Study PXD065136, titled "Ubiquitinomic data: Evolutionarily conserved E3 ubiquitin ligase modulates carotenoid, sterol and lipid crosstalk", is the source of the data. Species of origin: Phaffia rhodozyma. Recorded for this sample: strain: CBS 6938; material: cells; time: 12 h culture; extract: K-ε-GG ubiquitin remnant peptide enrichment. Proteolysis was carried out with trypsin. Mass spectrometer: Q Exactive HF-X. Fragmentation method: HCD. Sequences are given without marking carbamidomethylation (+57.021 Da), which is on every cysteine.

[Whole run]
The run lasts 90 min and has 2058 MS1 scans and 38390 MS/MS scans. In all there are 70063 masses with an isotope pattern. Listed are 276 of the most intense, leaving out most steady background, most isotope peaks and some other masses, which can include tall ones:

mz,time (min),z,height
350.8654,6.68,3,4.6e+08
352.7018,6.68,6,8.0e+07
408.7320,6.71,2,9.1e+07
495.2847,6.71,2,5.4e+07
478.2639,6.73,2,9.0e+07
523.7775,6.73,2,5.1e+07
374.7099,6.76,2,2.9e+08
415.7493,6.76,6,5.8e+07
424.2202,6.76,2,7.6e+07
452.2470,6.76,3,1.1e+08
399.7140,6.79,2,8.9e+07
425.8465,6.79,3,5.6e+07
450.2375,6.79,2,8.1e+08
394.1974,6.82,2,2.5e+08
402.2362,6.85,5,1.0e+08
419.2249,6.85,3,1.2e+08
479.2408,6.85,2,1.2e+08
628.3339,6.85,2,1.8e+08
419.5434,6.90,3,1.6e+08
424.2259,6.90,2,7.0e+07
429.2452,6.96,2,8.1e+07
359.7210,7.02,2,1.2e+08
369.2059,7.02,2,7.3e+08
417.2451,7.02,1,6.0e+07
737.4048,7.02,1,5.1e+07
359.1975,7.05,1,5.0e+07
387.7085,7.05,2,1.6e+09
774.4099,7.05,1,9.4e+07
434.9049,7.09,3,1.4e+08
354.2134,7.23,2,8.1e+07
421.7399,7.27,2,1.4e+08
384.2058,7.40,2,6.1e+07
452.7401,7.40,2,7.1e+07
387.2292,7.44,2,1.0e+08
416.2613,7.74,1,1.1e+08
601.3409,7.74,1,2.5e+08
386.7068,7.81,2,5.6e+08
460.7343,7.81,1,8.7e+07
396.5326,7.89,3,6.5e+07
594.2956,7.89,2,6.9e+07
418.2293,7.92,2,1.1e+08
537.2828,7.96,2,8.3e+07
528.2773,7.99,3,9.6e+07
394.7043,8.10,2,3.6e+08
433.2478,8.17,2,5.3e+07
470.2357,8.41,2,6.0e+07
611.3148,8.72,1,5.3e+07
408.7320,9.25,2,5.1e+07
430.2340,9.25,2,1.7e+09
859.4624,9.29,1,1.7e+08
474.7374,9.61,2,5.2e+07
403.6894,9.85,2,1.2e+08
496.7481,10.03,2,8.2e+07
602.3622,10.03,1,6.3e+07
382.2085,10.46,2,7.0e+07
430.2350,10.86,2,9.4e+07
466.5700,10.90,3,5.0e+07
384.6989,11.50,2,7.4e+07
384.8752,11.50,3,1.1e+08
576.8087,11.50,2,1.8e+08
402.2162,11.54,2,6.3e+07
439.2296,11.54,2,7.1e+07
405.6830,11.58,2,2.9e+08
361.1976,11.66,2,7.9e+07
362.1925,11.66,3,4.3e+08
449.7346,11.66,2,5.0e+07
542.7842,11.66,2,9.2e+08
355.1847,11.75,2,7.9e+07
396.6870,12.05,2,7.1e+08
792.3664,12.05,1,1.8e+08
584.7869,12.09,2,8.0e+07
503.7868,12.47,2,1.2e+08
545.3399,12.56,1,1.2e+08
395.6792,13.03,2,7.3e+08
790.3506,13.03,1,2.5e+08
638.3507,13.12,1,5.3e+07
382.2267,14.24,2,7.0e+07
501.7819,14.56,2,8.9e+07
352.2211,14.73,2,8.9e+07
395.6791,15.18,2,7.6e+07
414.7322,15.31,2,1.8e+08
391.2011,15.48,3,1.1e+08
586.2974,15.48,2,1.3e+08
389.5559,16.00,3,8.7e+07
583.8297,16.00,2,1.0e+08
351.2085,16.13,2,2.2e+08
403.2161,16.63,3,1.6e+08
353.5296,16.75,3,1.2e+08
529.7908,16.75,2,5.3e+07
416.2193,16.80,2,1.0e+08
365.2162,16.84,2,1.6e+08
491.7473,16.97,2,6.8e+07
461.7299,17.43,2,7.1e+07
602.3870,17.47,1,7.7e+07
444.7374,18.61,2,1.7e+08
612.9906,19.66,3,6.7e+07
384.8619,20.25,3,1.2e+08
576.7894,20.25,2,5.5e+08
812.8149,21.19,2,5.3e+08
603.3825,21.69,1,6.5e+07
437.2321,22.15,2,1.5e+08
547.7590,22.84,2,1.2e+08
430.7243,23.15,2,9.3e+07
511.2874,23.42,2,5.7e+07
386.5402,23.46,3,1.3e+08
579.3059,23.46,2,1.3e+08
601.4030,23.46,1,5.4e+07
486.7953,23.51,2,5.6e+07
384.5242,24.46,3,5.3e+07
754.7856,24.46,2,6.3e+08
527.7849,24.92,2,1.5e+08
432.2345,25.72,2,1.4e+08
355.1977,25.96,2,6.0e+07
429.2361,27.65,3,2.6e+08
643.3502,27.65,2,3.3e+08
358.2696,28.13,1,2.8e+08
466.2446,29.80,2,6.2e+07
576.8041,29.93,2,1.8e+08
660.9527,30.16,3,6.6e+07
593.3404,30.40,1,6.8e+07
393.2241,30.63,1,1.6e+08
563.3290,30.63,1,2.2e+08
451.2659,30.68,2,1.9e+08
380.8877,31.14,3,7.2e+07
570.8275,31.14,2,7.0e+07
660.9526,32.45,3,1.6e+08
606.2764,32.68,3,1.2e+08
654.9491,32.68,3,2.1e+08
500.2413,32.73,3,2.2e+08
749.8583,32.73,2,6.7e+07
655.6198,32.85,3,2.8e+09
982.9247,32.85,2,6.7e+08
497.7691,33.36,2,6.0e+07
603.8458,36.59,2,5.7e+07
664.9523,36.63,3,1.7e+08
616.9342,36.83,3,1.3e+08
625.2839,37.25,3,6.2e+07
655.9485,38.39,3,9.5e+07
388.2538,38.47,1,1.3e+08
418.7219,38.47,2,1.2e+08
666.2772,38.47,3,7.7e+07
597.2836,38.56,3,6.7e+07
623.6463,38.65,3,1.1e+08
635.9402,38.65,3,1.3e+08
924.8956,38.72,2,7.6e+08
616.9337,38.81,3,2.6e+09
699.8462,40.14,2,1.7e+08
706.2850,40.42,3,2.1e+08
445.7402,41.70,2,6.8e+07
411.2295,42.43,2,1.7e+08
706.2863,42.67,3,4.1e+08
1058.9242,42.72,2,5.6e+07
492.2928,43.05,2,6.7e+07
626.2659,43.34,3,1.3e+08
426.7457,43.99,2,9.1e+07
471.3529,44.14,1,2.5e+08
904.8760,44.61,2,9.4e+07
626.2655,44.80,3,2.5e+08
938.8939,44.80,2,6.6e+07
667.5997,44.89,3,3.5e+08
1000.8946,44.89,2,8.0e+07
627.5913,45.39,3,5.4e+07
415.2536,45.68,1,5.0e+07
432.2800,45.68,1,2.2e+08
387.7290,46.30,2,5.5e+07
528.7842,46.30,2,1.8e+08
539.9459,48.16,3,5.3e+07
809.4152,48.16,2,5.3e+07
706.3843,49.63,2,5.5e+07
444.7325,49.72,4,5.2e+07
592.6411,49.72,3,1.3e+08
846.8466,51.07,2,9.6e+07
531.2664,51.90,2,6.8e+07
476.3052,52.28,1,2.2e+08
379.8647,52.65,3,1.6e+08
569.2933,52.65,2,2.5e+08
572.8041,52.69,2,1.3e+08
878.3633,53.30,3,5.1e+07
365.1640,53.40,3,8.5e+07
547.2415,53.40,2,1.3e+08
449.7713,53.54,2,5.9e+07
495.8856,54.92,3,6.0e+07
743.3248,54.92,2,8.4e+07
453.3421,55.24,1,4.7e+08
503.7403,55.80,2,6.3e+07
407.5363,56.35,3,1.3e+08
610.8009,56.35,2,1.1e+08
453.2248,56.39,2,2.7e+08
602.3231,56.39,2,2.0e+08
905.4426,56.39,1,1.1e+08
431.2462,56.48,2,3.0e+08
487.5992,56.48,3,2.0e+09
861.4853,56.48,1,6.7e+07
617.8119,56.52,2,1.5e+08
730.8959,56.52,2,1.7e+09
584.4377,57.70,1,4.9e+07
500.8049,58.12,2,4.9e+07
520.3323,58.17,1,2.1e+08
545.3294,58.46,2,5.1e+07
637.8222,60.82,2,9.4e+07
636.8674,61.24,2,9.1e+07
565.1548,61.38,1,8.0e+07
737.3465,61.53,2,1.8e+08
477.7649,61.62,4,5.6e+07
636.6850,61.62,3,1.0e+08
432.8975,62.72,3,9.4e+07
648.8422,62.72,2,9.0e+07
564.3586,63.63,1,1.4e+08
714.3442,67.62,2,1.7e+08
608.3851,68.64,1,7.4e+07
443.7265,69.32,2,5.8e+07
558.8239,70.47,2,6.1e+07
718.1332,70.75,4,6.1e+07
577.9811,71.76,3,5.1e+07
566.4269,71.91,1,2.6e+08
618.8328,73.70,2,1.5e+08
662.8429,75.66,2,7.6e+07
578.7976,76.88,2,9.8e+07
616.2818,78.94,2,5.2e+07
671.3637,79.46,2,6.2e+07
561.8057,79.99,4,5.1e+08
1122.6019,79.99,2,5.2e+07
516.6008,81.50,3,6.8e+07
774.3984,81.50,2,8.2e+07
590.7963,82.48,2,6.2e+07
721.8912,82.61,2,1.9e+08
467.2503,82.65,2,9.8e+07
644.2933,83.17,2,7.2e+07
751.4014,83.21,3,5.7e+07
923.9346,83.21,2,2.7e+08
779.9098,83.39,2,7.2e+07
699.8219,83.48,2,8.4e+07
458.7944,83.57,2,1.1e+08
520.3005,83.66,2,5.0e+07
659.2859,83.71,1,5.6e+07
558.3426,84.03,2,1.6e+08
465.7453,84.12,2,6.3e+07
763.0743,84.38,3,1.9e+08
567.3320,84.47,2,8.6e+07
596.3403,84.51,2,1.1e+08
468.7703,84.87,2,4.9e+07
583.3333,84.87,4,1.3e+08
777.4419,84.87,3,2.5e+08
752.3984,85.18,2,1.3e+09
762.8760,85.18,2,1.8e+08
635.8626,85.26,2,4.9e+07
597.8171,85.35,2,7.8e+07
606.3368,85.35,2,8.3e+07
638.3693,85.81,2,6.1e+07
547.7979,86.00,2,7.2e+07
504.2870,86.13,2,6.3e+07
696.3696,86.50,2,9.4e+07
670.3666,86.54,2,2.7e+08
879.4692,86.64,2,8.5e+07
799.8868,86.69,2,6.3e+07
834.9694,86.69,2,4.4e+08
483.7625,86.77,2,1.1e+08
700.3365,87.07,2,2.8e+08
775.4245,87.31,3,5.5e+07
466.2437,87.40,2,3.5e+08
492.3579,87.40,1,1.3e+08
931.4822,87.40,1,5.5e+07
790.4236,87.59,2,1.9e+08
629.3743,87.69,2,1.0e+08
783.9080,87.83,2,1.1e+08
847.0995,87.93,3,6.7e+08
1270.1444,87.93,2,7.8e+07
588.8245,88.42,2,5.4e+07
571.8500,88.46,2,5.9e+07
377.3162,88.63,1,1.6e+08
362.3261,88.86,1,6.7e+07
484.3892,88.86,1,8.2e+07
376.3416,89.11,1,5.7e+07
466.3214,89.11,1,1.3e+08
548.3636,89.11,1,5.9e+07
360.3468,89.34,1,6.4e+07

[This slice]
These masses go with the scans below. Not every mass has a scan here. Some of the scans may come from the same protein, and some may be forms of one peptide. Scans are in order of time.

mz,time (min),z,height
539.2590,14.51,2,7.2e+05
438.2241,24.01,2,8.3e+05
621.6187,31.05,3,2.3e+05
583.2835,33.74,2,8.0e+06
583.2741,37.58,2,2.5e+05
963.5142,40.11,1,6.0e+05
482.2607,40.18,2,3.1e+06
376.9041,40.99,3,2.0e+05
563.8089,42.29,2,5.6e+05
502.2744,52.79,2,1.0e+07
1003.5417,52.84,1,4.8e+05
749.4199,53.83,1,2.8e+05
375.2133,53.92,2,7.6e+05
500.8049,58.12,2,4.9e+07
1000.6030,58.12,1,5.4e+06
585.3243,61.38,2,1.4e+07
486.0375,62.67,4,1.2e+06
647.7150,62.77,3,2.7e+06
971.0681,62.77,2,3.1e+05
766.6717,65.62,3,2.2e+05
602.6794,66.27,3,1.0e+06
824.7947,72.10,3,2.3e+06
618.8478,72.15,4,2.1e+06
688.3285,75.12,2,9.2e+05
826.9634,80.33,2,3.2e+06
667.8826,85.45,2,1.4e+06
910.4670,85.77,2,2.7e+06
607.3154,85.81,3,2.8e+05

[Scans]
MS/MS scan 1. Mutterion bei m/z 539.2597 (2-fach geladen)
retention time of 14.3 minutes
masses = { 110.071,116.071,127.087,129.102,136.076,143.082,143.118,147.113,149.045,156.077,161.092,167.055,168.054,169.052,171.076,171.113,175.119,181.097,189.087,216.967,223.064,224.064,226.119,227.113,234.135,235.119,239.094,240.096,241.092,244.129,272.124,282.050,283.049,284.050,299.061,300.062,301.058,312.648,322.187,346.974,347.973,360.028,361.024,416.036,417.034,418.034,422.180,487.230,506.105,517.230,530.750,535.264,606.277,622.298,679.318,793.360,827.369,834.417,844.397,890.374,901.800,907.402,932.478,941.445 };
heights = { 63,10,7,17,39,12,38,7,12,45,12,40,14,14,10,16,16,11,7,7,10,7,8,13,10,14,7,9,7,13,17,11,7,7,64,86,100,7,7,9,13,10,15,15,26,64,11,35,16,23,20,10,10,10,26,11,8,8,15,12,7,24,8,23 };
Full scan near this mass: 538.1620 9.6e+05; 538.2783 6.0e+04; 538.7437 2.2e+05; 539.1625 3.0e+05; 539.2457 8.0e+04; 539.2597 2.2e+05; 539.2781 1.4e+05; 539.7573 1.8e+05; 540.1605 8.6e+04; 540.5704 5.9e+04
Peaks accounted for:
y1 +R	175.119
y3 +CS	422.180
y4 +L	535.264
y5 +S	622.298
y6 +G	679.318
y7 +N	793.360
y8 +N	907.402
b2 +AV	171.113
y8-NH3	890.374
a2	143.118
Assignment: AVNNGSLCSR
Match confidence: 0.99

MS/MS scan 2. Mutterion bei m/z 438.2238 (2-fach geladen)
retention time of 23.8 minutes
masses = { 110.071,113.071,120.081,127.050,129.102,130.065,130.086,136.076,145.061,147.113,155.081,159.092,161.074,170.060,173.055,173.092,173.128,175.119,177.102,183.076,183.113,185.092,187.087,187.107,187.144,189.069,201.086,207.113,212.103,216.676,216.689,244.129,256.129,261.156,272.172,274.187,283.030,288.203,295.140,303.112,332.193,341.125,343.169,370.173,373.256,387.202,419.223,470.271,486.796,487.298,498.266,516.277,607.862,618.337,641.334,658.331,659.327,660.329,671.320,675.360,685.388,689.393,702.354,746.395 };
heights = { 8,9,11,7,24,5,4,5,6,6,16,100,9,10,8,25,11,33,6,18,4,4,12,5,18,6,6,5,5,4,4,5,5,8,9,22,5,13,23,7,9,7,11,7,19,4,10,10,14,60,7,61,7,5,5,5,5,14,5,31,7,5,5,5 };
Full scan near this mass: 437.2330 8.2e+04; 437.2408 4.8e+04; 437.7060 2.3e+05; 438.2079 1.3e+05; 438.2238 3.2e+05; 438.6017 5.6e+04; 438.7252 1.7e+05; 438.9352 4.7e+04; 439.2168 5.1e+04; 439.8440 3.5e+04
Peaks accounted for:
y1 +R	175.119
y2 +V	274.187
y3 +V	373.256
y4 +N	487.298
y5 +M	618.337
y6 +G	675.360
y7 +A	746.395
b2 +EA	201.086
y4-NH3	470.271
y6-NH3	658.331
b2-H2O	183.076
a2	173.092
int GMN	303.112
Assignment: EAGMNVVR
Match confidence: 0.99
Likely interfering peptide: GDWPSANK, charge 2, m/z 437.71; its peaks: y1 147.113, b2 173.055, y2 261.156, y3 332.193, y4 419.223, y5 516.277, y6 702.354

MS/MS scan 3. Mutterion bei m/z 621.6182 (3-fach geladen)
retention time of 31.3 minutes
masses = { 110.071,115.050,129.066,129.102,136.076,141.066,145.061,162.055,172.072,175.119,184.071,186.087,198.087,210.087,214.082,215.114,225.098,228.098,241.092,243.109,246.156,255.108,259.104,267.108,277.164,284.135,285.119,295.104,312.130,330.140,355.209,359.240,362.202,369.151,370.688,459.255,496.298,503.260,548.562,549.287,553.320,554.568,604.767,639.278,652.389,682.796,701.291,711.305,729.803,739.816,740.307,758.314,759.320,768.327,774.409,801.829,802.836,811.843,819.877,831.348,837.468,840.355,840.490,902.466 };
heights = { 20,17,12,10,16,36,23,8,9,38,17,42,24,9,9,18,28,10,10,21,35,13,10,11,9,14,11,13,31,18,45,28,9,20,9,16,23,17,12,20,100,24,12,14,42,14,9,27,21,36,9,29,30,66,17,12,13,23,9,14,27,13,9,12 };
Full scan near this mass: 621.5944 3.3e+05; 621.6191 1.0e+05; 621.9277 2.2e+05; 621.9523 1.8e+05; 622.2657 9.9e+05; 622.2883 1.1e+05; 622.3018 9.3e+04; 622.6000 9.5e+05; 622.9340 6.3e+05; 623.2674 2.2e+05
Peaks accounted for:
y1 +R	175.119
y2 +A	246.156
y7	774.409
y8 +Q	902.466
y14^2+	819.877
b2 +SH	225.098
b4 +GS	369.151
H immonium	110.071
Y immonium	136.076
Assignment: SHGSYEYHQSVIDNAR
Match confidence: 0.65
Runners-up: other - 0.35

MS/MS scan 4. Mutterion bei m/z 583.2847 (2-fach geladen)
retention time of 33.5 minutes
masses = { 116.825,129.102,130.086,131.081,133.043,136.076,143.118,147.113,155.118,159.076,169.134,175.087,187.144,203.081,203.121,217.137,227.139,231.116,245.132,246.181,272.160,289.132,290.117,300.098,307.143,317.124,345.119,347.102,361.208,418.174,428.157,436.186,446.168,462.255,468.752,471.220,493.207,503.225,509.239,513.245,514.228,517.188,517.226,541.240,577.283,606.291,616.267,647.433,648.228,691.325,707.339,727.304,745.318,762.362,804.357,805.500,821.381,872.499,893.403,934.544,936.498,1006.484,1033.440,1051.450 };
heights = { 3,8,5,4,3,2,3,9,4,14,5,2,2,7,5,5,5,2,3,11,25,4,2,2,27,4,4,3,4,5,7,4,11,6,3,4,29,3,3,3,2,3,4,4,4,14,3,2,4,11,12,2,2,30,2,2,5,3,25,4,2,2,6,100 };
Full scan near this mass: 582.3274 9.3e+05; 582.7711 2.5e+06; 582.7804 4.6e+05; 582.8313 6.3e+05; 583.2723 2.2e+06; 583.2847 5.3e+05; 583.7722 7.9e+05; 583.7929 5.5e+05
Peaks accounted for:
y1 +K	147.113
y2 +V	246.181
y3 +D	361.208
y4 +T	462.255
y5 +D	577.283
y6 +N	691.325
y7 +A	762.362
y8 +M	893.403
y9 +L	1006.484
b2 +TG	159.076
b3 +L	272.160
b8	804.357
y1-H2O	129.102
y1-NH3	130.086
a2	131.081
Assignment: TGLMANDTDVK isolated at M+1
Match confidence: 0.99

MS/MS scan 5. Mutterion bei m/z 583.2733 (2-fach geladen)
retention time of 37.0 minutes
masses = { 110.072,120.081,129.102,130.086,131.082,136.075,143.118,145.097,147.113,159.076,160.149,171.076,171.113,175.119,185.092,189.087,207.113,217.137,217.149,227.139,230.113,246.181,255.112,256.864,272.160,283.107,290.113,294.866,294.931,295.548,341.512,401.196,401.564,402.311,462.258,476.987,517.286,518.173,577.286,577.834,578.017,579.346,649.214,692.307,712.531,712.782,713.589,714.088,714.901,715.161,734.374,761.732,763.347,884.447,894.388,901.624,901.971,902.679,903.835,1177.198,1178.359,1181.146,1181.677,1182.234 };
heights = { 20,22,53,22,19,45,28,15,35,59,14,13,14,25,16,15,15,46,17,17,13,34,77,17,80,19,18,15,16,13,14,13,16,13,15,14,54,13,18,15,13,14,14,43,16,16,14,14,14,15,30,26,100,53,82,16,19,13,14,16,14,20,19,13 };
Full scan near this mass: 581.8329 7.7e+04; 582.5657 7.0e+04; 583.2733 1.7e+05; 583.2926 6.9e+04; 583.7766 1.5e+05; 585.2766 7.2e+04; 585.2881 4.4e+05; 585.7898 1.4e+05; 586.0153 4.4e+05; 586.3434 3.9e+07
Peaks accounted for:
y1 +K	147.113
y2 +V	246.181
y4 +TD	462.258
y5 +D	577.286
y6 +N(deam)	692.307
y7 +A	763.347
y8 +M	894.388
b2 +TG	159.076
b3 +L	272.160
y1-H2O	129.102
y1-NH3	130.086
a2	131.082
Assignment: TGLMAN(deam)DTDVK
Match confidence: 0.99

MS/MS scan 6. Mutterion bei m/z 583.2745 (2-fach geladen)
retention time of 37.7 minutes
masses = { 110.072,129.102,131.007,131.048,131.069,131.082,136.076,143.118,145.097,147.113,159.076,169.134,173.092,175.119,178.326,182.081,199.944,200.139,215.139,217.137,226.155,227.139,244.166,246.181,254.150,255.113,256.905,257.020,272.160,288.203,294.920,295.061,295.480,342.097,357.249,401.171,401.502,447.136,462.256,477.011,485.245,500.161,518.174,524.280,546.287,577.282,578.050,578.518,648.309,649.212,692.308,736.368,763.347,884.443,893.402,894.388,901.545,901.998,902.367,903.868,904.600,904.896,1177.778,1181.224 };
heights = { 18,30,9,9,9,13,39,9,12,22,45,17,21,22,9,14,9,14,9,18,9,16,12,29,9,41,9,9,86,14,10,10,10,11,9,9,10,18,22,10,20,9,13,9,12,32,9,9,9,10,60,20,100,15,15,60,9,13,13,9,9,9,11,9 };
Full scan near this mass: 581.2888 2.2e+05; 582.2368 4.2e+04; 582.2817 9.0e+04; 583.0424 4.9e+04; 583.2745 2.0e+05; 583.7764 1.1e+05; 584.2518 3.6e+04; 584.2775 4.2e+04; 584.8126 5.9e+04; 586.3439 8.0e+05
Same precursor as scan 5. Recurring here: that scan's b3, y1, y2, y4, y5, y6, y7 and y8.
Peaks accounted for:
y1 +K	147.113
y2 +V	246.181
y4 +TD	462.256
y5 +D	577.282
y6 +N(deam)	692.308
y7 +A	763.347
y8 +M	894.388
b2 +TG	159.076
b3 +L	272.160
y1-H2O	129.102
b3-H2O	254.150
a2	131.082
a3	244.166
int N(deam)DTD	447.136
Assignment: TGLMAN(deam)DTDVK
Match confidence: 0.99

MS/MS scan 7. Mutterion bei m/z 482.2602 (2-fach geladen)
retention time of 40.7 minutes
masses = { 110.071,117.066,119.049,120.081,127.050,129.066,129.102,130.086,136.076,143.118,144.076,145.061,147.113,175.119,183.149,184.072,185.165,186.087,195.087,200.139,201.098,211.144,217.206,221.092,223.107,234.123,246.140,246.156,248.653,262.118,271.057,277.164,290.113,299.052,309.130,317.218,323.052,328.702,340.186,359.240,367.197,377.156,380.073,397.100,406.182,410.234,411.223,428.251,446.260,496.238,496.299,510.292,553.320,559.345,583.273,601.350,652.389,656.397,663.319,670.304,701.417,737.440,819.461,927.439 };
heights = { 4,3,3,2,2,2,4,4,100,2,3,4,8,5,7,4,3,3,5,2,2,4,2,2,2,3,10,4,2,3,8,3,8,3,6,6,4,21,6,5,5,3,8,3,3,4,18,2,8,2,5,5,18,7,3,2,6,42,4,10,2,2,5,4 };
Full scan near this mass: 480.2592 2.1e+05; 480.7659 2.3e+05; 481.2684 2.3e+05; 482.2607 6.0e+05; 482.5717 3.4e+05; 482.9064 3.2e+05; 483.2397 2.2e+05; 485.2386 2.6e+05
Peaks accounted for:
y1 +K	147.113
y3 +AV	317.218
y4 +E	446.260
y5 +I	559.345
y6 +P	656.397
y6^2+	328.702
y7 +Y	819.461
y7^2+	410.234
b2 +GS	145.061
y1-H2O	129.102
y1-NH3	130.086
y4-H2O	428.251
b2-H2O	127.050
b3-H2O	290.113
a2	117.066
int PI-CO	183.149
int PI	211.144
int PIE	340.186
int PIEA	411.223
int PIEAV	510.292
Y immonium	136.076
Assignment: GSYPIEAVK
Match confidence: 0.99
Likely interfering peptide: GHNPISGISSEGYK, charge 3, m/z 482.57; its peaks: b2 195.087, b3 309.130, y3 367.197, b4 406.182, y4 496.238, y5 583.273, b7 663.319, y6 670.304, y9 927.439

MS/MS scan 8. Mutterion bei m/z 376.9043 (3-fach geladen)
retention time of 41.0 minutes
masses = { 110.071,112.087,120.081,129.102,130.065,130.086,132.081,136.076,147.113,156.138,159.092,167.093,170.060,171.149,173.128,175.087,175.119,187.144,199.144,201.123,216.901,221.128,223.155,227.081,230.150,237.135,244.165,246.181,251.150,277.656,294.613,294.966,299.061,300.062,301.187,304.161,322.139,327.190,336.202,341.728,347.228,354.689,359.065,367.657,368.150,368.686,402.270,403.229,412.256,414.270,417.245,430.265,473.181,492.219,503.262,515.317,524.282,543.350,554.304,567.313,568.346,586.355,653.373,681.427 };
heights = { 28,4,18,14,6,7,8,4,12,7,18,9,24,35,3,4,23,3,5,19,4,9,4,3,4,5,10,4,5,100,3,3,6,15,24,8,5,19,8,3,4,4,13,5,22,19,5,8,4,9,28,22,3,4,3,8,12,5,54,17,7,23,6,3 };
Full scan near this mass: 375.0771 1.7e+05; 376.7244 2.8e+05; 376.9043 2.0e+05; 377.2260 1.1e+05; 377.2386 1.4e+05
Peaks accounted for:
y1 +K	147.113
y2 +P	244.165
y3 +G	301.187
y4 +I	414.270
y5 +T	515.317
y6 +A	586.355
b2 +KT	230.150
b3^2+ +S	159.092
b4 +I	430.265
b5 +I	543.350
y1-H2O	129.102
y1-NH3	130.086
y6-H2O	568.346
y7-H2O	681.427
b4-H2O	412.256
a4	402.270
Assignment: KTSIIATIGPK
Match confidence: 0.99

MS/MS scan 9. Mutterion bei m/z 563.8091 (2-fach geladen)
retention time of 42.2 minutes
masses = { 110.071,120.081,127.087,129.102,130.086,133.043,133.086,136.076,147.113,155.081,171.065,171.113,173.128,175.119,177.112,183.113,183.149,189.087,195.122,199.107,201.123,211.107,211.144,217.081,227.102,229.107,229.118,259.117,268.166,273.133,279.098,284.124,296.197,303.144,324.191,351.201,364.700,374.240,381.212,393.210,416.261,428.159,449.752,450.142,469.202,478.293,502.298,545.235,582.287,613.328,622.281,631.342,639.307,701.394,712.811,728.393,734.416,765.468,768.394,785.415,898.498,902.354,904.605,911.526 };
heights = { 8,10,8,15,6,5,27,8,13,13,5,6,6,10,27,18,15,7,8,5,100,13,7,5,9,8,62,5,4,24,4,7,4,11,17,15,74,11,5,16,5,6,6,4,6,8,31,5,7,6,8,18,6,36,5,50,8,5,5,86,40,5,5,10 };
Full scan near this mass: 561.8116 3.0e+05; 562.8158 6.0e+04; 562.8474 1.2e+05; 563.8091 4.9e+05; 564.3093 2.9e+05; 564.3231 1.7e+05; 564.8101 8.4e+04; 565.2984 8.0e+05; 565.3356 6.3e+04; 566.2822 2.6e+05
Peaks accounted for:
y1 +K	147.113
y3 +NI	374.240
y5 +GA	502.298
y6 +E	631.342
y7 +P	728.393
y7^2+	364.700
y8 +G	785.415
y8^2+	393.210
y9 +L	898.498
y9^2+	449.752
b2 +EV	229.118
y1-H2O	129.102
y1-NH3	130.086
y6-H2O	613.328
y8-NH3	768.394
b2-H2O	211.107
b3-H2O	324.191
b4-H2O	381.212
a2	201.123
int GP-CO	127.087
int GP	155.081
int LG	171.113
int PE-CO	199.107
int PE	227.102
int LGP	268.166
int GPE	284.124
int PEGAN	469.202
int PEGANI	582.287
Assignment: EVLGPEGANIK
Match confidence: 0.99

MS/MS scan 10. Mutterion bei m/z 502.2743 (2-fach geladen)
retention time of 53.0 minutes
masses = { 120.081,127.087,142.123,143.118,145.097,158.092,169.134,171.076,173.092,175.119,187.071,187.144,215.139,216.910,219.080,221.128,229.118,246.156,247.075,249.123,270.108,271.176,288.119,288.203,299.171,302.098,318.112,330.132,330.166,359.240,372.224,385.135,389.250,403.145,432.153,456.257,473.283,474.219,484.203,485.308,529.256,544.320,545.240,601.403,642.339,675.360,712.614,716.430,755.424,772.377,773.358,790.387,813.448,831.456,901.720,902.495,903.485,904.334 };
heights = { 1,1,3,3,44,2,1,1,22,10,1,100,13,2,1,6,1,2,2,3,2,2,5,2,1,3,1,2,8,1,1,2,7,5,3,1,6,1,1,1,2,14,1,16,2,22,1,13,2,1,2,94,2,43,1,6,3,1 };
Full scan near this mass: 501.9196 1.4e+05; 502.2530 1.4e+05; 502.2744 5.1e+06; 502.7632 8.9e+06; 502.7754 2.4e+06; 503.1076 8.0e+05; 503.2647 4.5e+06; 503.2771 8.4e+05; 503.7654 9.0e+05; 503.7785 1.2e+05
Peaks accounted for:
y1 +R	175.119
y2 +I	288.203
y3 +T	389.250
y5 +VL	601.403
y6 +D	716.430
y7 +D	831.456
y8 +A	902.495
b2 +TA	173.092
b3 +D	288.119
b4 +D	403.145
y1-NH3	158.092
y2-NH3	271.176
y3-NH3	372.224
y4-NH3	485.308
y7-H2O	813.448
b3-H2O	270.108
b4-H2O	385.135
b5-H2O	484.203
a2	145.097
int ADD	302.098
int DDV	330.132
Assignment: TADDVLTIR
Match confidence: 0.99
Likely interfering peptide: TIDMANIAR, charge 2, m/z 502.76; its peaks: b2 215.139, y2 246.156, b3 330.166, y3 359.240, y4 473.283, y5 544.320, y6 675.360, y7 790.387

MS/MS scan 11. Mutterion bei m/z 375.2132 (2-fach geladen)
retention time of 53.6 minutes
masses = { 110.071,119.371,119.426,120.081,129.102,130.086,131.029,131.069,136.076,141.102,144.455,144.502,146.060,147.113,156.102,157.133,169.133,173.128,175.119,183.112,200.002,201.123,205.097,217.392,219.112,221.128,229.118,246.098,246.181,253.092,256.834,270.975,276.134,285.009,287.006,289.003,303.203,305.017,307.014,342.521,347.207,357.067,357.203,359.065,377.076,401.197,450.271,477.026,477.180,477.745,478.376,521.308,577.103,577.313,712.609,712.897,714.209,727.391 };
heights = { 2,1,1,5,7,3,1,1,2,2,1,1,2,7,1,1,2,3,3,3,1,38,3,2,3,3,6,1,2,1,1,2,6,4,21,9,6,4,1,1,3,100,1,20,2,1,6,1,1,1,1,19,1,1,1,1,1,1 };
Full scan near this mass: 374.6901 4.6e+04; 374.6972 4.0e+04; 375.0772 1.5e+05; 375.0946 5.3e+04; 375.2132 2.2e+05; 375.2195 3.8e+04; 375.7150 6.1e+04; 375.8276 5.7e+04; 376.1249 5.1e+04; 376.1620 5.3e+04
Peaks accounted for:
y1 +K	147.113
y2 +V	246.181
y3 +G	303.203
y4 +F	450.271
y5 +A	521.308
b2 +DL	229.118
y1-H2O	129.102
y1-NH3	130.086
a2	201.123
int AFG	276.134
F immonium	120.081
Assignment: DLAFGVK
Match confidence: 0.98

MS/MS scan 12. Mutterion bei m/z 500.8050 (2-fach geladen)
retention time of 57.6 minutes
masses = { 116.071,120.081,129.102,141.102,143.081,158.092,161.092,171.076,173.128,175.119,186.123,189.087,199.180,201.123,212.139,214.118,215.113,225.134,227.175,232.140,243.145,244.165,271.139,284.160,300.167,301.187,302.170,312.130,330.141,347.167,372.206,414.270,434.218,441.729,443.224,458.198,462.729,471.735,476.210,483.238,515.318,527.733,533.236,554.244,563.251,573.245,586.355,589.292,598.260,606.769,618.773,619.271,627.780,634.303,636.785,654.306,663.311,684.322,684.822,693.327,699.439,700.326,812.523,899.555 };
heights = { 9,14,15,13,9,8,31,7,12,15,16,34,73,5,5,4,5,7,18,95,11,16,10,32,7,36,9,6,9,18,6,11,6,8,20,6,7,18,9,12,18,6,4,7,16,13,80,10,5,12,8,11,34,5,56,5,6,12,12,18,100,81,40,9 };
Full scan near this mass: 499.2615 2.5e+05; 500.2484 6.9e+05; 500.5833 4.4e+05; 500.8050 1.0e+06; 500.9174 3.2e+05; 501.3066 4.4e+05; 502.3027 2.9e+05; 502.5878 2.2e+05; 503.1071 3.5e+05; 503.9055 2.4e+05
Compared with scan 8, this peptide measures about 128.10 Da lighter. The peaks in common include that scan's y2, y3, y4, y5 and y6. Moved by the same mass: scan 8's b4 to 302.170 (b3 here).
Peaks accounted for:
y2 +PK	244.165
y3 +G	301.187
y4 +I	414.270
y5 +T	515.318
y6 +A	586.355
y7 +I	699.439
y8 +I	812.523
y9 +S	899.555
b2 +TS	189.087
b3 +I	302.170
y1-H2O	129.102
b2-H2O	171.076
b3-H2O	284.160
a2	161.092
Assignment: TSIIATIGPK
Match confidence: 0.99

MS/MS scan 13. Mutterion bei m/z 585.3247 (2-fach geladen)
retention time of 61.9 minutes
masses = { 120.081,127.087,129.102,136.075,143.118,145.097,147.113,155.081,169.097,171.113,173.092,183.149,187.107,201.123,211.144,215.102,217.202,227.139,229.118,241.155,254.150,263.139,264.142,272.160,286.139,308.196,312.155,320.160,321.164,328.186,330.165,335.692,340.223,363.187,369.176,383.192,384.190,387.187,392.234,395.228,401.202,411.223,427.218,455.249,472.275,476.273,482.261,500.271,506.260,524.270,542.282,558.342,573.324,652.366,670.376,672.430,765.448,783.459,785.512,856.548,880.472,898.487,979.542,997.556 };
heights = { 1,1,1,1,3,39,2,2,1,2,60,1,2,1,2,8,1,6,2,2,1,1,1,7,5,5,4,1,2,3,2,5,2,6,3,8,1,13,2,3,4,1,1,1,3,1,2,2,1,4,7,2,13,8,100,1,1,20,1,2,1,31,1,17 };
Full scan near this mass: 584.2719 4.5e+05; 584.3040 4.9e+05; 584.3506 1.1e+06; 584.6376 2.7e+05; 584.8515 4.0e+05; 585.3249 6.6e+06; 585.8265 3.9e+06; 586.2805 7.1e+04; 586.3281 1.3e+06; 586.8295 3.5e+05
Peaks accounted for:
y1 +K	147.113
y3 +SE	363.187
y4 +L	476.273
y5 +P	573.324
y6 +P	670.376
y6^2+	335.692
y7 +L	783.459
y7^2+	392.234
y8 +D	898.487
y9 +V	997.556
b2 +TA	173.092
b3 +V	272.160
b4 +D	387.187
b5 +L	500.271
y1-H2O	129.102
y6-H2O	652.366
y7-H2O	765.448
y8-H2O	880.472
y9-H2O	979.542
b2-H2O	155.081
b3-H2O	254.150
b4-H2O	369.176
b5-H2O	482.261
a2	145.097
a5	472.275
int AV-CO	143.118
int AV	171.113
int LP-CO	183.149
int VD-CO	187.107
int LS	201.123
int LP	211.144
int VD	215.102
int DL	229.118
int AVD	286.139
int LPP	308.196
int LSE-H2O	312.155
int VDL	328.186
int LSE	330.165
int PPLS	395.228
int PLSE	427.218
int PPLSE	524.270
Assignment: TAVDLPPLSEK
Match confidence: 0.99

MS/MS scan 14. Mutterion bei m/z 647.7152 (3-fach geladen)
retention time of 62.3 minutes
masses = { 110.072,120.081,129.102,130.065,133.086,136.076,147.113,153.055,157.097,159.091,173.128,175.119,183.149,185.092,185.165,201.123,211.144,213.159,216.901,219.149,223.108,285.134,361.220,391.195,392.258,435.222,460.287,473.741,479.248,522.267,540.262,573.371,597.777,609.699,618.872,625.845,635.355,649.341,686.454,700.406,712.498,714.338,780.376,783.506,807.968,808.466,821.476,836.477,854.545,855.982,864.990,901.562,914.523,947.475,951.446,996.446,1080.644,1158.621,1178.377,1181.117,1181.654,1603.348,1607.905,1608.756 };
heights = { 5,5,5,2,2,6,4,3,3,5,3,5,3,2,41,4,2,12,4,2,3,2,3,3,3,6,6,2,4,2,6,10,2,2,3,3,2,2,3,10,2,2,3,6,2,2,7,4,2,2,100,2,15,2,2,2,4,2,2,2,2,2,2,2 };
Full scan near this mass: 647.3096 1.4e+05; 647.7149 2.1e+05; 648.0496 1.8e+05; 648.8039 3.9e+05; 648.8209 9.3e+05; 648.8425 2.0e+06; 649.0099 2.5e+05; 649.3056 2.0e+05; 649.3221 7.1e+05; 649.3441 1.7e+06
Peaks accounted for:
y1 +R	175.119
y3 +VS	361.220
y4 +V	460.287
y5 +L	573.371
y6 +I	686.454
y7 +P	783.506
y7^2+	392.258
y8 +A	854.545
y10 +PE	1080.644
y11^2+ +R	618.872
y12^2+ +Y	700.406
y13^2+ +K(gg)	821.476
y14^2+ +S	864.990
y15^2+ +V	914.523
b2 +LV	213.159
b9	1158.621
y14-H2O^2+	855.982
a2	185.165
int PI-CO	183.149
int PI	211.144
int SK(gg)YR	649.341
Y immonium	136.076
Assignment: LVSK(gg)YRPEAPILVVSR
Match confidence: 0.99

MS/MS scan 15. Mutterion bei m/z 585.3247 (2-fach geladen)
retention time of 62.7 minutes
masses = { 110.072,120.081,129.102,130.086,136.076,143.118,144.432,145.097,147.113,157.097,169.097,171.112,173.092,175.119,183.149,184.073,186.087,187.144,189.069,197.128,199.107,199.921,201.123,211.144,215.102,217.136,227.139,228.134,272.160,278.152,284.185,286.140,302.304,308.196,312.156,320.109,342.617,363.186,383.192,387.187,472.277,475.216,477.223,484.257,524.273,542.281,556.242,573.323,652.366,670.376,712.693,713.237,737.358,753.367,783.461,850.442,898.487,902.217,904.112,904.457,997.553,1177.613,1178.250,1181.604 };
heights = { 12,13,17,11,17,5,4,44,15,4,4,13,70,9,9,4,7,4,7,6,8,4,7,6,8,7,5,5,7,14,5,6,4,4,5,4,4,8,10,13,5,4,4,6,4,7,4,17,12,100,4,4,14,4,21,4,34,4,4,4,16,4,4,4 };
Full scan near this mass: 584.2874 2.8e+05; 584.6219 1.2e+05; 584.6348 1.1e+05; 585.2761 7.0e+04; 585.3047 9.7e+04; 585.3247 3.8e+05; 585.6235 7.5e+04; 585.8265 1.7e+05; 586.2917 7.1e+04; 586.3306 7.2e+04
The same precursor as scan 13. Recurring here: scan 13's b4, y1, y3, y5, y6, y7, y8 and y9.
Peaks accounted for:
y1 +K	147.113
y3 +SE	363.186
y5 +PL	573.323
y6 +P	670.376
y7 +L	783.461
y8 +D	898.487
y9 +V	997.553
b2 +TA	173.092
b3 +V	272.160
b4 +D	387.187
y1-H2O	129.102
y1-NH3	130.086
y6-H2O	652.366
a2	145.097
int AV-CO	143.118
int AV	171.112
int LP-CO	183.149
int LS	201.123
int LP	211.144
int VD	215.102
int AVD	286.140
int LPP	308.196
int PPLSE	524.273
Assignment: TAVDLPPLSEK
Match confidence: 0.99

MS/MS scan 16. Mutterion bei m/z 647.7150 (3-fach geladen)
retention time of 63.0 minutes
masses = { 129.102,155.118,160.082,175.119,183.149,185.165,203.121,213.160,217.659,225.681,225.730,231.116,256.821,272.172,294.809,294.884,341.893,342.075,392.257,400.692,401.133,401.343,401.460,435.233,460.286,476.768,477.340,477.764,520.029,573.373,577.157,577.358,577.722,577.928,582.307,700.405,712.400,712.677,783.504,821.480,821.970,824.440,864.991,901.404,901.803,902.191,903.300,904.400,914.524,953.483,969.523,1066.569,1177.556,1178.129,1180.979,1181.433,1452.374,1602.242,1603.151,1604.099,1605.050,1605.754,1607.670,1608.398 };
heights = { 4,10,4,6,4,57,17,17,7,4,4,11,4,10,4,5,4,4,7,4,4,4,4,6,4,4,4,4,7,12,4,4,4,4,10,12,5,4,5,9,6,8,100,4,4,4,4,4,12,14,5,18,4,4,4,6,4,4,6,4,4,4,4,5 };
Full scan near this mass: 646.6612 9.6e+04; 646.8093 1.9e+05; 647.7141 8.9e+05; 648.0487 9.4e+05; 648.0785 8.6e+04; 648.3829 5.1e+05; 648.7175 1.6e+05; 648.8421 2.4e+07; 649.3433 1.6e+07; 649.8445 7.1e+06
The same precursor as scan 14. Recurring here: scan 14's y4, y5, y7, y7^2+, y12^2+, y13^2+, y14^2+ and y15^2+.
Peaks accounted for:
y1 +R	175.119
y4 +VVS	460.286
y5 +L	573.373
y7 +PI	783.504
y7^2+	392.257
y12^2+	700.405
y13^2+ +K(gg)	821.480
y14^2+ +S	864.991
y15^2+ +V	914.524
b2 +LV	213.160
a2	185.165
Assignment: LVSK(gg)YRPEAPILVVSR
Match confidence: 0.99

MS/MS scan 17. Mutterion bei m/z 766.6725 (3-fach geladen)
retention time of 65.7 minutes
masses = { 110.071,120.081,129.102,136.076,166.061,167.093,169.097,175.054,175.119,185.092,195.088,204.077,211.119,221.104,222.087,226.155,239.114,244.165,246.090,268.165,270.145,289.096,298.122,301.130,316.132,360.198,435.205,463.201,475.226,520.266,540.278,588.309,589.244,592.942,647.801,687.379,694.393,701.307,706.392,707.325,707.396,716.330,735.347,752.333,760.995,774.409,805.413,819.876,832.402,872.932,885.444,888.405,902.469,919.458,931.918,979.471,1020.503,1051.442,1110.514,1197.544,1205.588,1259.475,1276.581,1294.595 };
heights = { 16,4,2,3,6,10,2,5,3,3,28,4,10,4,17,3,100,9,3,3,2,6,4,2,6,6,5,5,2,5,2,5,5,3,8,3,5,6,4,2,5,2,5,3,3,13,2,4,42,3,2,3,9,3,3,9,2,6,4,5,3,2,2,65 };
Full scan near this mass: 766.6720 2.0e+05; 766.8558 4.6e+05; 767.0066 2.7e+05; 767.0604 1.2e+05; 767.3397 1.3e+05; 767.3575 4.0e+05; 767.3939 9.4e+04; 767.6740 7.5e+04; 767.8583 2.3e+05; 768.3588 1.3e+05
Peaks accounted for:
y1 +R	175.119
y3 +NA	360.198
y4 +D	475.226
y5 +I	588.309
y6 +V	687.379
y7 +S	774.409
y8 +Q	902.469
y9^2+ +H	520.266
y14^2+	819.876
y15^2+ +H	888.405
y16^2+ +S	931.918
b1 +(carb)-M	175.054
b2 +N	289.096
b10	1259.475
y8-NH3	885.444
prec-NH3^3+	760.995
H immonium	110.071
F immonium	120.081
Y immonium	136.076
Assignment: (carb)-MNFSHGSYEYHQSVIDNAR
Match confidence: 0.90

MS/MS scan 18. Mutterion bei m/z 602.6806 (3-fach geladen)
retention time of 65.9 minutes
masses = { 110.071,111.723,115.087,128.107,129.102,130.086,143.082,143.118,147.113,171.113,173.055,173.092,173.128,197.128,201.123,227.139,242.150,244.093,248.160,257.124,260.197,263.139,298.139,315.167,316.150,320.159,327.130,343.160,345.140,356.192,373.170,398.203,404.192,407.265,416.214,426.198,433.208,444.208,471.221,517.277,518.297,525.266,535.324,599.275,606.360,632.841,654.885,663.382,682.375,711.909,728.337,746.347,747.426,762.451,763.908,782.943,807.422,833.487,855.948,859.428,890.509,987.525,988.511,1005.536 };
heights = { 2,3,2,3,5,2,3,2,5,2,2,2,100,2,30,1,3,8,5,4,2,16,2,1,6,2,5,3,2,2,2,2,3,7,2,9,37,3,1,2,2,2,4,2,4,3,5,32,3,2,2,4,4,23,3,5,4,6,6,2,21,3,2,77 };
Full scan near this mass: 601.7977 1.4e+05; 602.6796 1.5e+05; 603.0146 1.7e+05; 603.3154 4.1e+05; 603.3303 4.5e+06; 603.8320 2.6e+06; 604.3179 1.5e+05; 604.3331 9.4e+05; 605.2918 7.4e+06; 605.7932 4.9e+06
Peaks accounted for:
y1 +K	147.113
y2 +T	248.160
y12^2+	606.360
y13^2+ +P	654.885
y14^2+ +N	711.909
y15^2+ +A	747.426
y16^2+ +A	782.943
b2 +AA	143.082
b3 +V	242.150
y1-H2O	129.102
y1-NH3	130.086
y3-H2O^2+	173.092
a2	115.087
Assignment: AAVAANPGGRPLAIALDTK
Match confidence: 0.90

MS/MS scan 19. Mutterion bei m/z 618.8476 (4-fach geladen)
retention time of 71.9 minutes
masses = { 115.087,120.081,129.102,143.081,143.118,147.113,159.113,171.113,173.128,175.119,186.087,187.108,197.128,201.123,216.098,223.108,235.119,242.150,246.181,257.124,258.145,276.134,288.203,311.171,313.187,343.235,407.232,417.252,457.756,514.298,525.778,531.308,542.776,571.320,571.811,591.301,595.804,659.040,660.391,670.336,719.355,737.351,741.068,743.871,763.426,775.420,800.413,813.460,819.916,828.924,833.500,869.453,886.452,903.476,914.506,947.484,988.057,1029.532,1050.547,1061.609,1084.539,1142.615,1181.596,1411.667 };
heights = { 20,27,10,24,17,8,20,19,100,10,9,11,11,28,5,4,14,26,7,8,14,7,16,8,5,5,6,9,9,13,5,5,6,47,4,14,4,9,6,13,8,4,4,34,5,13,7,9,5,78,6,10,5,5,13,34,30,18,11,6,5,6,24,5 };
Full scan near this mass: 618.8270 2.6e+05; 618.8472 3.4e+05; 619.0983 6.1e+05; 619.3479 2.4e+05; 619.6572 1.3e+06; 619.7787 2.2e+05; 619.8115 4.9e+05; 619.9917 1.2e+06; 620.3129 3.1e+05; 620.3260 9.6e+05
Against scan 18, this peptide measures about 666.34 Da heavier. Shared peaks include that scan's b2 and b3. Shifted by that mass, divided by the ion's charge: scan 18's y1 to 813.460 (y6 here), y2 to 914.506 (y7 here), y13^2+ to 988.057 (y18^2+ here).
Peaks accounted for:
y1 +R	175.119
y2 +I	288.203
y4 +PE	514.298
y5 +G	571.320
y6 +K(gg)	813.460
y6^2+	407.232
y7 +T	914.506
y7^2+	457.756
y8 +D	1029.532
y9 +L	1142.615
y9^2+	571.811
y18^2+	988.057
y18^3+	659.040
b2 +AA	143.081
b3 +V	242.150
b4 +A	313.187
a2	115.087
int AAN	257.124
Assignment: AAVAANPGGRPLAIALDTK(gg)GPEIR
Match confidence: 0.99
Likely interfering peptide: TVGLFSAPHPITCTEVK, charge 3, m/z 619.66; its peaks: y1 147.113, b2 201.123, y2 246.181, b3 258.145, y6 737.351, y8 947.484, y9 1084.539, y10 1181.596

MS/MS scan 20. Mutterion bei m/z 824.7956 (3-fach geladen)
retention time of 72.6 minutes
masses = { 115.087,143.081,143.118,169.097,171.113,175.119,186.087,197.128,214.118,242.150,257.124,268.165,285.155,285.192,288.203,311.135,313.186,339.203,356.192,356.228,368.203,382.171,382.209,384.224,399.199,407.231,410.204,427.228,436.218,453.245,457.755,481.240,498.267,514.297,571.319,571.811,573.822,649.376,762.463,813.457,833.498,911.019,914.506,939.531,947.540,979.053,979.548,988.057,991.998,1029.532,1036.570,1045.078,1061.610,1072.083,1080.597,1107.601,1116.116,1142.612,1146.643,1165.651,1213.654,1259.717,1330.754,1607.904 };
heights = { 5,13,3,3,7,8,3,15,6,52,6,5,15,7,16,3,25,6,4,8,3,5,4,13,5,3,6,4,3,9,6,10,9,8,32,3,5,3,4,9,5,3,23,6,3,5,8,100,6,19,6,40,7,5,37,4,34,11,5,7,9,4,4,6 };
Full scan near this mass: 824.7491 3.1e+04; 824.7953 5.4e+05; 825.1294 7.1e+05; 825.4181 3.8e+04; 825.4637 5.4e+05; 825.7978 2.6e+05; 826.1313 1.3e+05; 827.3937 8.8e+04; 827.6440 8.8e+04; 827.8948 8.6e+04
The same neutral mass as scan 19, in a different charge state. Recurring here: scan 19's y6, y6^2+, y7, y7^2+, y8, y9, y9^2+ and y18^2+.
Peaks accounted for:
y1 +R	175.119
y2 +I	288.203
y4 +PE	514.297
y5 +G	571.319
y6 +K(gg)	813.457
y6^2+	407.231
y7 +T	914.506
y7^2+	457.755
y8 +D	1029.532
y9 +L	1142.612
y9^2+	571.811
y10 +A	1213.654
y14	1607.904
y16^2+ +GR	911.019
y17^2+ +G	939.531
y18^2+ +P	988.057
y19^2+ +N	1045.078
y20^2+ +A	1080.597
y21^2+ +A	1116.116
y22^2+ +V	1165.651
b2 +AA	143.081
b3 +V	242.150
b4 +A	313.186
b5 +A	384.224
b6 +N	498.267
b13	1146.643
b13^2+	573.822
b14 +I	1259.717
b15 +A	1330.754
y18-H2O^2+	979.053
y18-NH3^2+	979.548
y19-NH3^2+	1036.570
y20-NH3^2+	1072.083
y21-NH3^2+	1107.601
b6-NH3	481.240
a2	115.087
a4	285.192
a5	356.228
int AV-CO	143.118
int AV	171.113
int AN	186.087
int AAN	257.124
int VAAN	356.192
int PGGR	368.203
Assignment: AAVAANPGGRPLAIALDTK(gg)GPEIR
Match confidence: 0.99

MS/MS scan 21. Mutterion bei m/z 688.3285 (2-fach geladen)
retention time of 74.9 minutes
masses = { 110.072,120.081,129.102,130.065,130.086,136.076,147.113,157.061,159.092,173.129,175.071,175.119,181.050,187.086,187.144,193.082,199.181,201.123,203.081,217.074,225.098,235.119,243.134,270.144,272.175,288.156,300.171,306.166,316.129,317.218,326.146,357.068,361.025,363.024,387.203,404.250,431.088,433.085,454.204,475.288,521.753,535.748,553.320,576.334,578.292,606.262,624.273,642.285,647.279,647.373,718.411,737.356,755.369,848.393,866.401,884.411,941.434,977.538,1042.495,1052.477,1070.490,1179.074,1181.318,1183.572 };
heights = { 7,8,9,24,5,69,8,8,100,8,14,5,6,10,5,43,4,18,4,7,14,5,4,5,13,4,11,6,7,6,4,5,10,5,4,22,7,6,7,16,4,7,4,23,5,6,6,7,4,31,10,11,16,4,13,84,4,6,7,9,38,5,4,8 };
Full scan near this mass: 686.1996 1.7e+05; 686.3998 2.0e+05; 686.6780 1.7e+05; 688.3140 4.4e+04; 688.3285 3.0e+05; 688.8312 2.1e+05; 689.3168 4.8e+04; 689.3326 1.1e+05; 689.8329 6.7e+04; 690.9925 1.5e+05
Peaks accounted for:
y2 +SS	193.082
y3 +L	306.166
b2 +SH	225.098
b3 +T	326.146
b4 +Q	454.204
b6 +ST	642.285
b7 +L	755.369
b8 +E	884.411
b9 +W	1070.490
b9^2+	535.748
b10 +L	1183.572
y2-H2O	175.071
y3-H2O	288.156
b6-H2O	624.273
b7-H2O	737.356
b8-H2O	866.401
b9-H2O	1052.477
a9	1042.495
int LS-CO	173.129
int LS	201.123
int LE	243.134
int WL-CO	272.175
int WL	300.171
int EW	316.129
int WLS	387.203
H immonium	110.072
W immonium	159.092
Assignment: SHTQSTLEWLSS
Match confidence: 0.99

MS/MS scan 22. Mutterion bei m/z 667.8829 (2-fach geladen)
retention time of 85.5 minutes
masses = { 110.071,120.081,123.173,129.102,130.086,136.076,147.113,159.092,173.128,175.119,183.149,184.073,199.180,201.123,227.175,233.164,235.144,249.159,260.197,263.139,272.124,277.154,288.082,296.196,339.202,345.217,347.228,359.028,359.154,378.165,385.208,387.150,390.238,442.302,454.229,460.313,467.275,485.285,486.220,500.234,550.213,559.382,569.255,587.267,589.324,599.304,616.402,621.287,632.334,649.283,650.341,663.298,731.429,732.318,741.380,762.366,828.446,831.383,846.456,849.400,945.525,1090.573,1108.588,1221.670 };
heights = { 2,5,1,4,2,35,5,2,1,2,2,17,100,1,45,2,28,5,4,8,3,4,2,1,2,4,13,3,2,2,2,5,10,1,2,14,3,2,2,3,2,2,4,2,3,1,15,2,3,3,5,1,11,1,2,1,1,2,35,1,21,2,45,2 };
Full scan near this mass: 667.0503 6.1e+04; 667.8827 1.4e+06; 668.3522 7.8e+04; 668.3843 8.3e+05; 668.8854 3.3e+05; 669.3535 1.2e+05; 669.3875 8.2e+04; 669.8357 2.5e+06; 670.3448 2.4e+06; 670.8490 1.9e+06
Peaks accounted for:
y1 +K	147.113
y2 +L	260.197
y3 +S	347.228
y4 +L	460.313
y5 +V	559.382
y6 +G	616.402
y7 +D	731.429
y8 +D	846.456
y9 +V	945.525
y10 +Y	1108.588
y11 +I	1221.670
b2 +LI	227.175
b3 +Y	390.238
y1-H2O	129.102
y1-NH3	130.086
y4-H2O	442.302
y8-H2O	828.446
y10-H2O	1090.573
a2	199.180
int LS-CO	173.128
int LS	201.123
int YV-CO	235.144
int IY-CO	249.159
int YV	263.139
int DGV	272.124
int IY	277.154
int DDG	288.082
int YVD	378.165
int DGVL	385.208
int VDDG	387.150
Y immonium	136.076
Assignment: LIYVDDGVLSLK
Match confidence: 0.99

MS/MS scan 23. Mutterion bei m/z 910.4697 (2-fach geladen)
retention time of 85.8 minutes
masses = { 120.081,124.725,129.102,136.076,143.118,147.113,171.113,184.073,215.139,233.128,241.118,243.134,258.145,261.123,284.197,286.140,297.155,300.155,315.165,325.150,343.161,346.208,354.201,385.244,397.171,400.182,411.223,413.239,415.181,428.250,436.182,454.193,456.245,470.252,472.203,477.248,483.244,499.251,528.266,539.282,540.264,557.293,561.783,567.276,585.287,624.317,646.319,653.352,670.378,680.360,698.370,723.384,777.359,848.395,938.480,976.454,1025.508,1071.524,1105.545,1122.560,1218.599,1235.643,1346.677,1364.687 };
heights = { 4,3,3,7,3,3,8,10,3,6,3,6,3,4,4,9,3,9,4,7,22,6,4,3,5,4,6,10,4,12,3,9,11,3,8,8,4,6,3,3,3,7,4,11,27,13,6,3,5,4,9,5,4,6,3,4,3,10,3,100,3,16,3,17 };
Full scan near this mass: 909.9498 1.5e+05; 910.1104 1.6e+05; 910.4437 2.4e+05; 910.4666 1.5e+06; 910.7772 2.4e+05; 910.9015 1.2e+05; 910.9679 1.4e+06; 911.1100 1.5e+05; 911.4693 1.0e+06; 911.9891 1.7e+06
Peaks accounted for:
y1 +K	147.113
y3 +AQ	346.208
y4 +M	477.248
y5 +F	624.317
y6 +V	723.384
y8 +SQ	938.480
y9 +S	1025.508
y10 +P	1122.560
y10^2+	561.783
y11 +I	1235.643
y12 +E	1364.687
b3 +GDL	286.140
b4 +G	343.161
b5 +I	456.245
b6 +E	585.287
b7 +I	698.370
y1-H2O	129.102
y12-H2O	1346.677
b4-H2O	325.150
b6-H2O	567.276
b7-H2O	680.360
a3	258.145
a4	315.165
a5	428.250
a6	557.293
a7	670.378
int LG-CO	143.118
int LG	171.113
int IE-CO	215.139
int IE	243.134
int LGI	284.197
int GIE	300.155
int PSSQ	400.182
int LGIE	413.239
int PSSQV	499.251
int PSSQVF	646.319
F immonium	120.081
Assignment: GDLGIEIPSSQVFMAQK
Match confidence: 0.99

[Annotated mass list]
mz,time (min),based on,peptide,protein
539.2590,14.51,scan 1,AVNNGSLCSR,Pyruvate kinase (A0A0F7SM74)
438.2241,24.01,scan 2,EAGMNVVR,Pyruvate kinase (A0A0F7SM74)
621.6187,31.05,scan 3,SHGSYEYHQSVIDNAR (uncertain),"Pyruvate kinase (A0A0F7SM74), if the peptide is right"
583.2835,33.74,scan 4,TGLMANDTDVK isolated at M+1,Pyruvate kinase (A0A0F7SM74)
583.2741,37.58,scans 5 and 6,TGLMAN(deam)DTDVK,Pyruvate kinase (A0A0F7SM74)
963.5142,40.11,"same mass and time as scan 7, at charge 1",GSYPIEAVK,Pyruvate kinase (A0A0F7SM74)
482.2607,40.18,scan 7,GSYPIEAVK,Pyruvate kinase (A0A0F7SM74)
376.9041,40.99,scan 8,KTSIIATIGPK,Pyruvate kinase (A0A0F7SM74)
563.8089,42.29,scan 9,EVLGPEGANIK,Pyruvate kinase (A0A0F7SM74)
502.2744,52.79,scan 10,TADDVLTIR,Pyruvate kinase (A0A0F7SM74)
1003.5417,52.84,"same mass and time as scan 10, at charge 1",TADDVLTIR,Pyruvate kinase (A0A0F7SM74)
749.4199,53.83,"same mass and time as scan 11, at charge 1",DLAFGVK,Pyruvate kinase (A0A0F7SM74)
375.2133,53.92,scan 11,DLAFGVK,Pyruvate kinase (A0A0F7SM74)
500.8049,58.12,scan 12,TSIIATIGPK,Pyruvate kinase (A0A0F7SM74)
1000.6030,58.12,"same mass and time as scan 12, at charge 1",TSIIATIGPK,Pyruvate kinase (A0A0F7SM74)
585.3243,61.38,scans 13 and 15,TAVDLPPLSEK,Pyruvate kinase (A0A0F7SM74)
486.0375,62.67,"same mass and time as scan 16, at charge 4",LVSK(gg)YRPEAPILVVSR,Pyruvate kinase (A0A0F7SM74)
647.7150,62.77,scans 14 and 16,LVSK(gg)YRPEAPILVVSR,Pyruvate kinase (A0A0F7SM74)
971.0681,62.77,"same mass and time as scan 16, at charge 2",LVSK(gg)YRPEAPILVVSR,Pyruvate kinase (A0A0F7SM74)
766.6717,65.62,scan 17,(carb)-MNFSHGSYEYHQSVIDNAR,Pyruvate kinase (A0A0F7SM74)
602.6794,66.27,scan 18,AAVAANPGGRPLAIALDTK,Pyruvate kinase (A0A0F7SM74)
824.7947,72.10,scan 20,AAVAANPGGRPLAIALDTK(gg)GPEIR,Pyruvate kinase (A0A0F7SM74)
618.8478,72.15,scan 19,AAVAANPGGRPLAIALDTK(gg)GPEIR,Pyruvate kinase (A0A0F7SM74)
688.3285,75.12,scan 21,SHTQSTLEWLSS,Pyruvate kinase (A0A0F7SM74)
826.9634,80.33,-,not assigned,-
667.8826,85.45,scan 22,LIYVDDGVLSLK,Pyruvate kinase (A0A0F7SM74)
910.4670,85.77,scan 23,GDLGIEIPSSQVFMAQK,Pyruvate kinase (A0A0F7SM74)
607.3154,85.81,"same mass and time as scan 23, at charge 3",GDLGIEIPSSQVFMAQK,Pyruvate kinase (A0A0F7SM74)

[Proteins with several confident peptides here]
- Scans 1, 2, 4, 5, 6, 7, 8, 9, 10, 11, 12, 13, 14, 15, 16, 17, 18, 19, 20, 21, 22 and 23: 17 peptides of Pyruvate kinase (A0A0F7SM74, Phaffia rhodozyma). These scans cover residues 6-17, 34-44, 56-117, 157-168, 181-190, 198-208, 212-218, 231-250, 279-295, 352-360 and 424-439 of its 534 residues. Scan 3 may belong here too.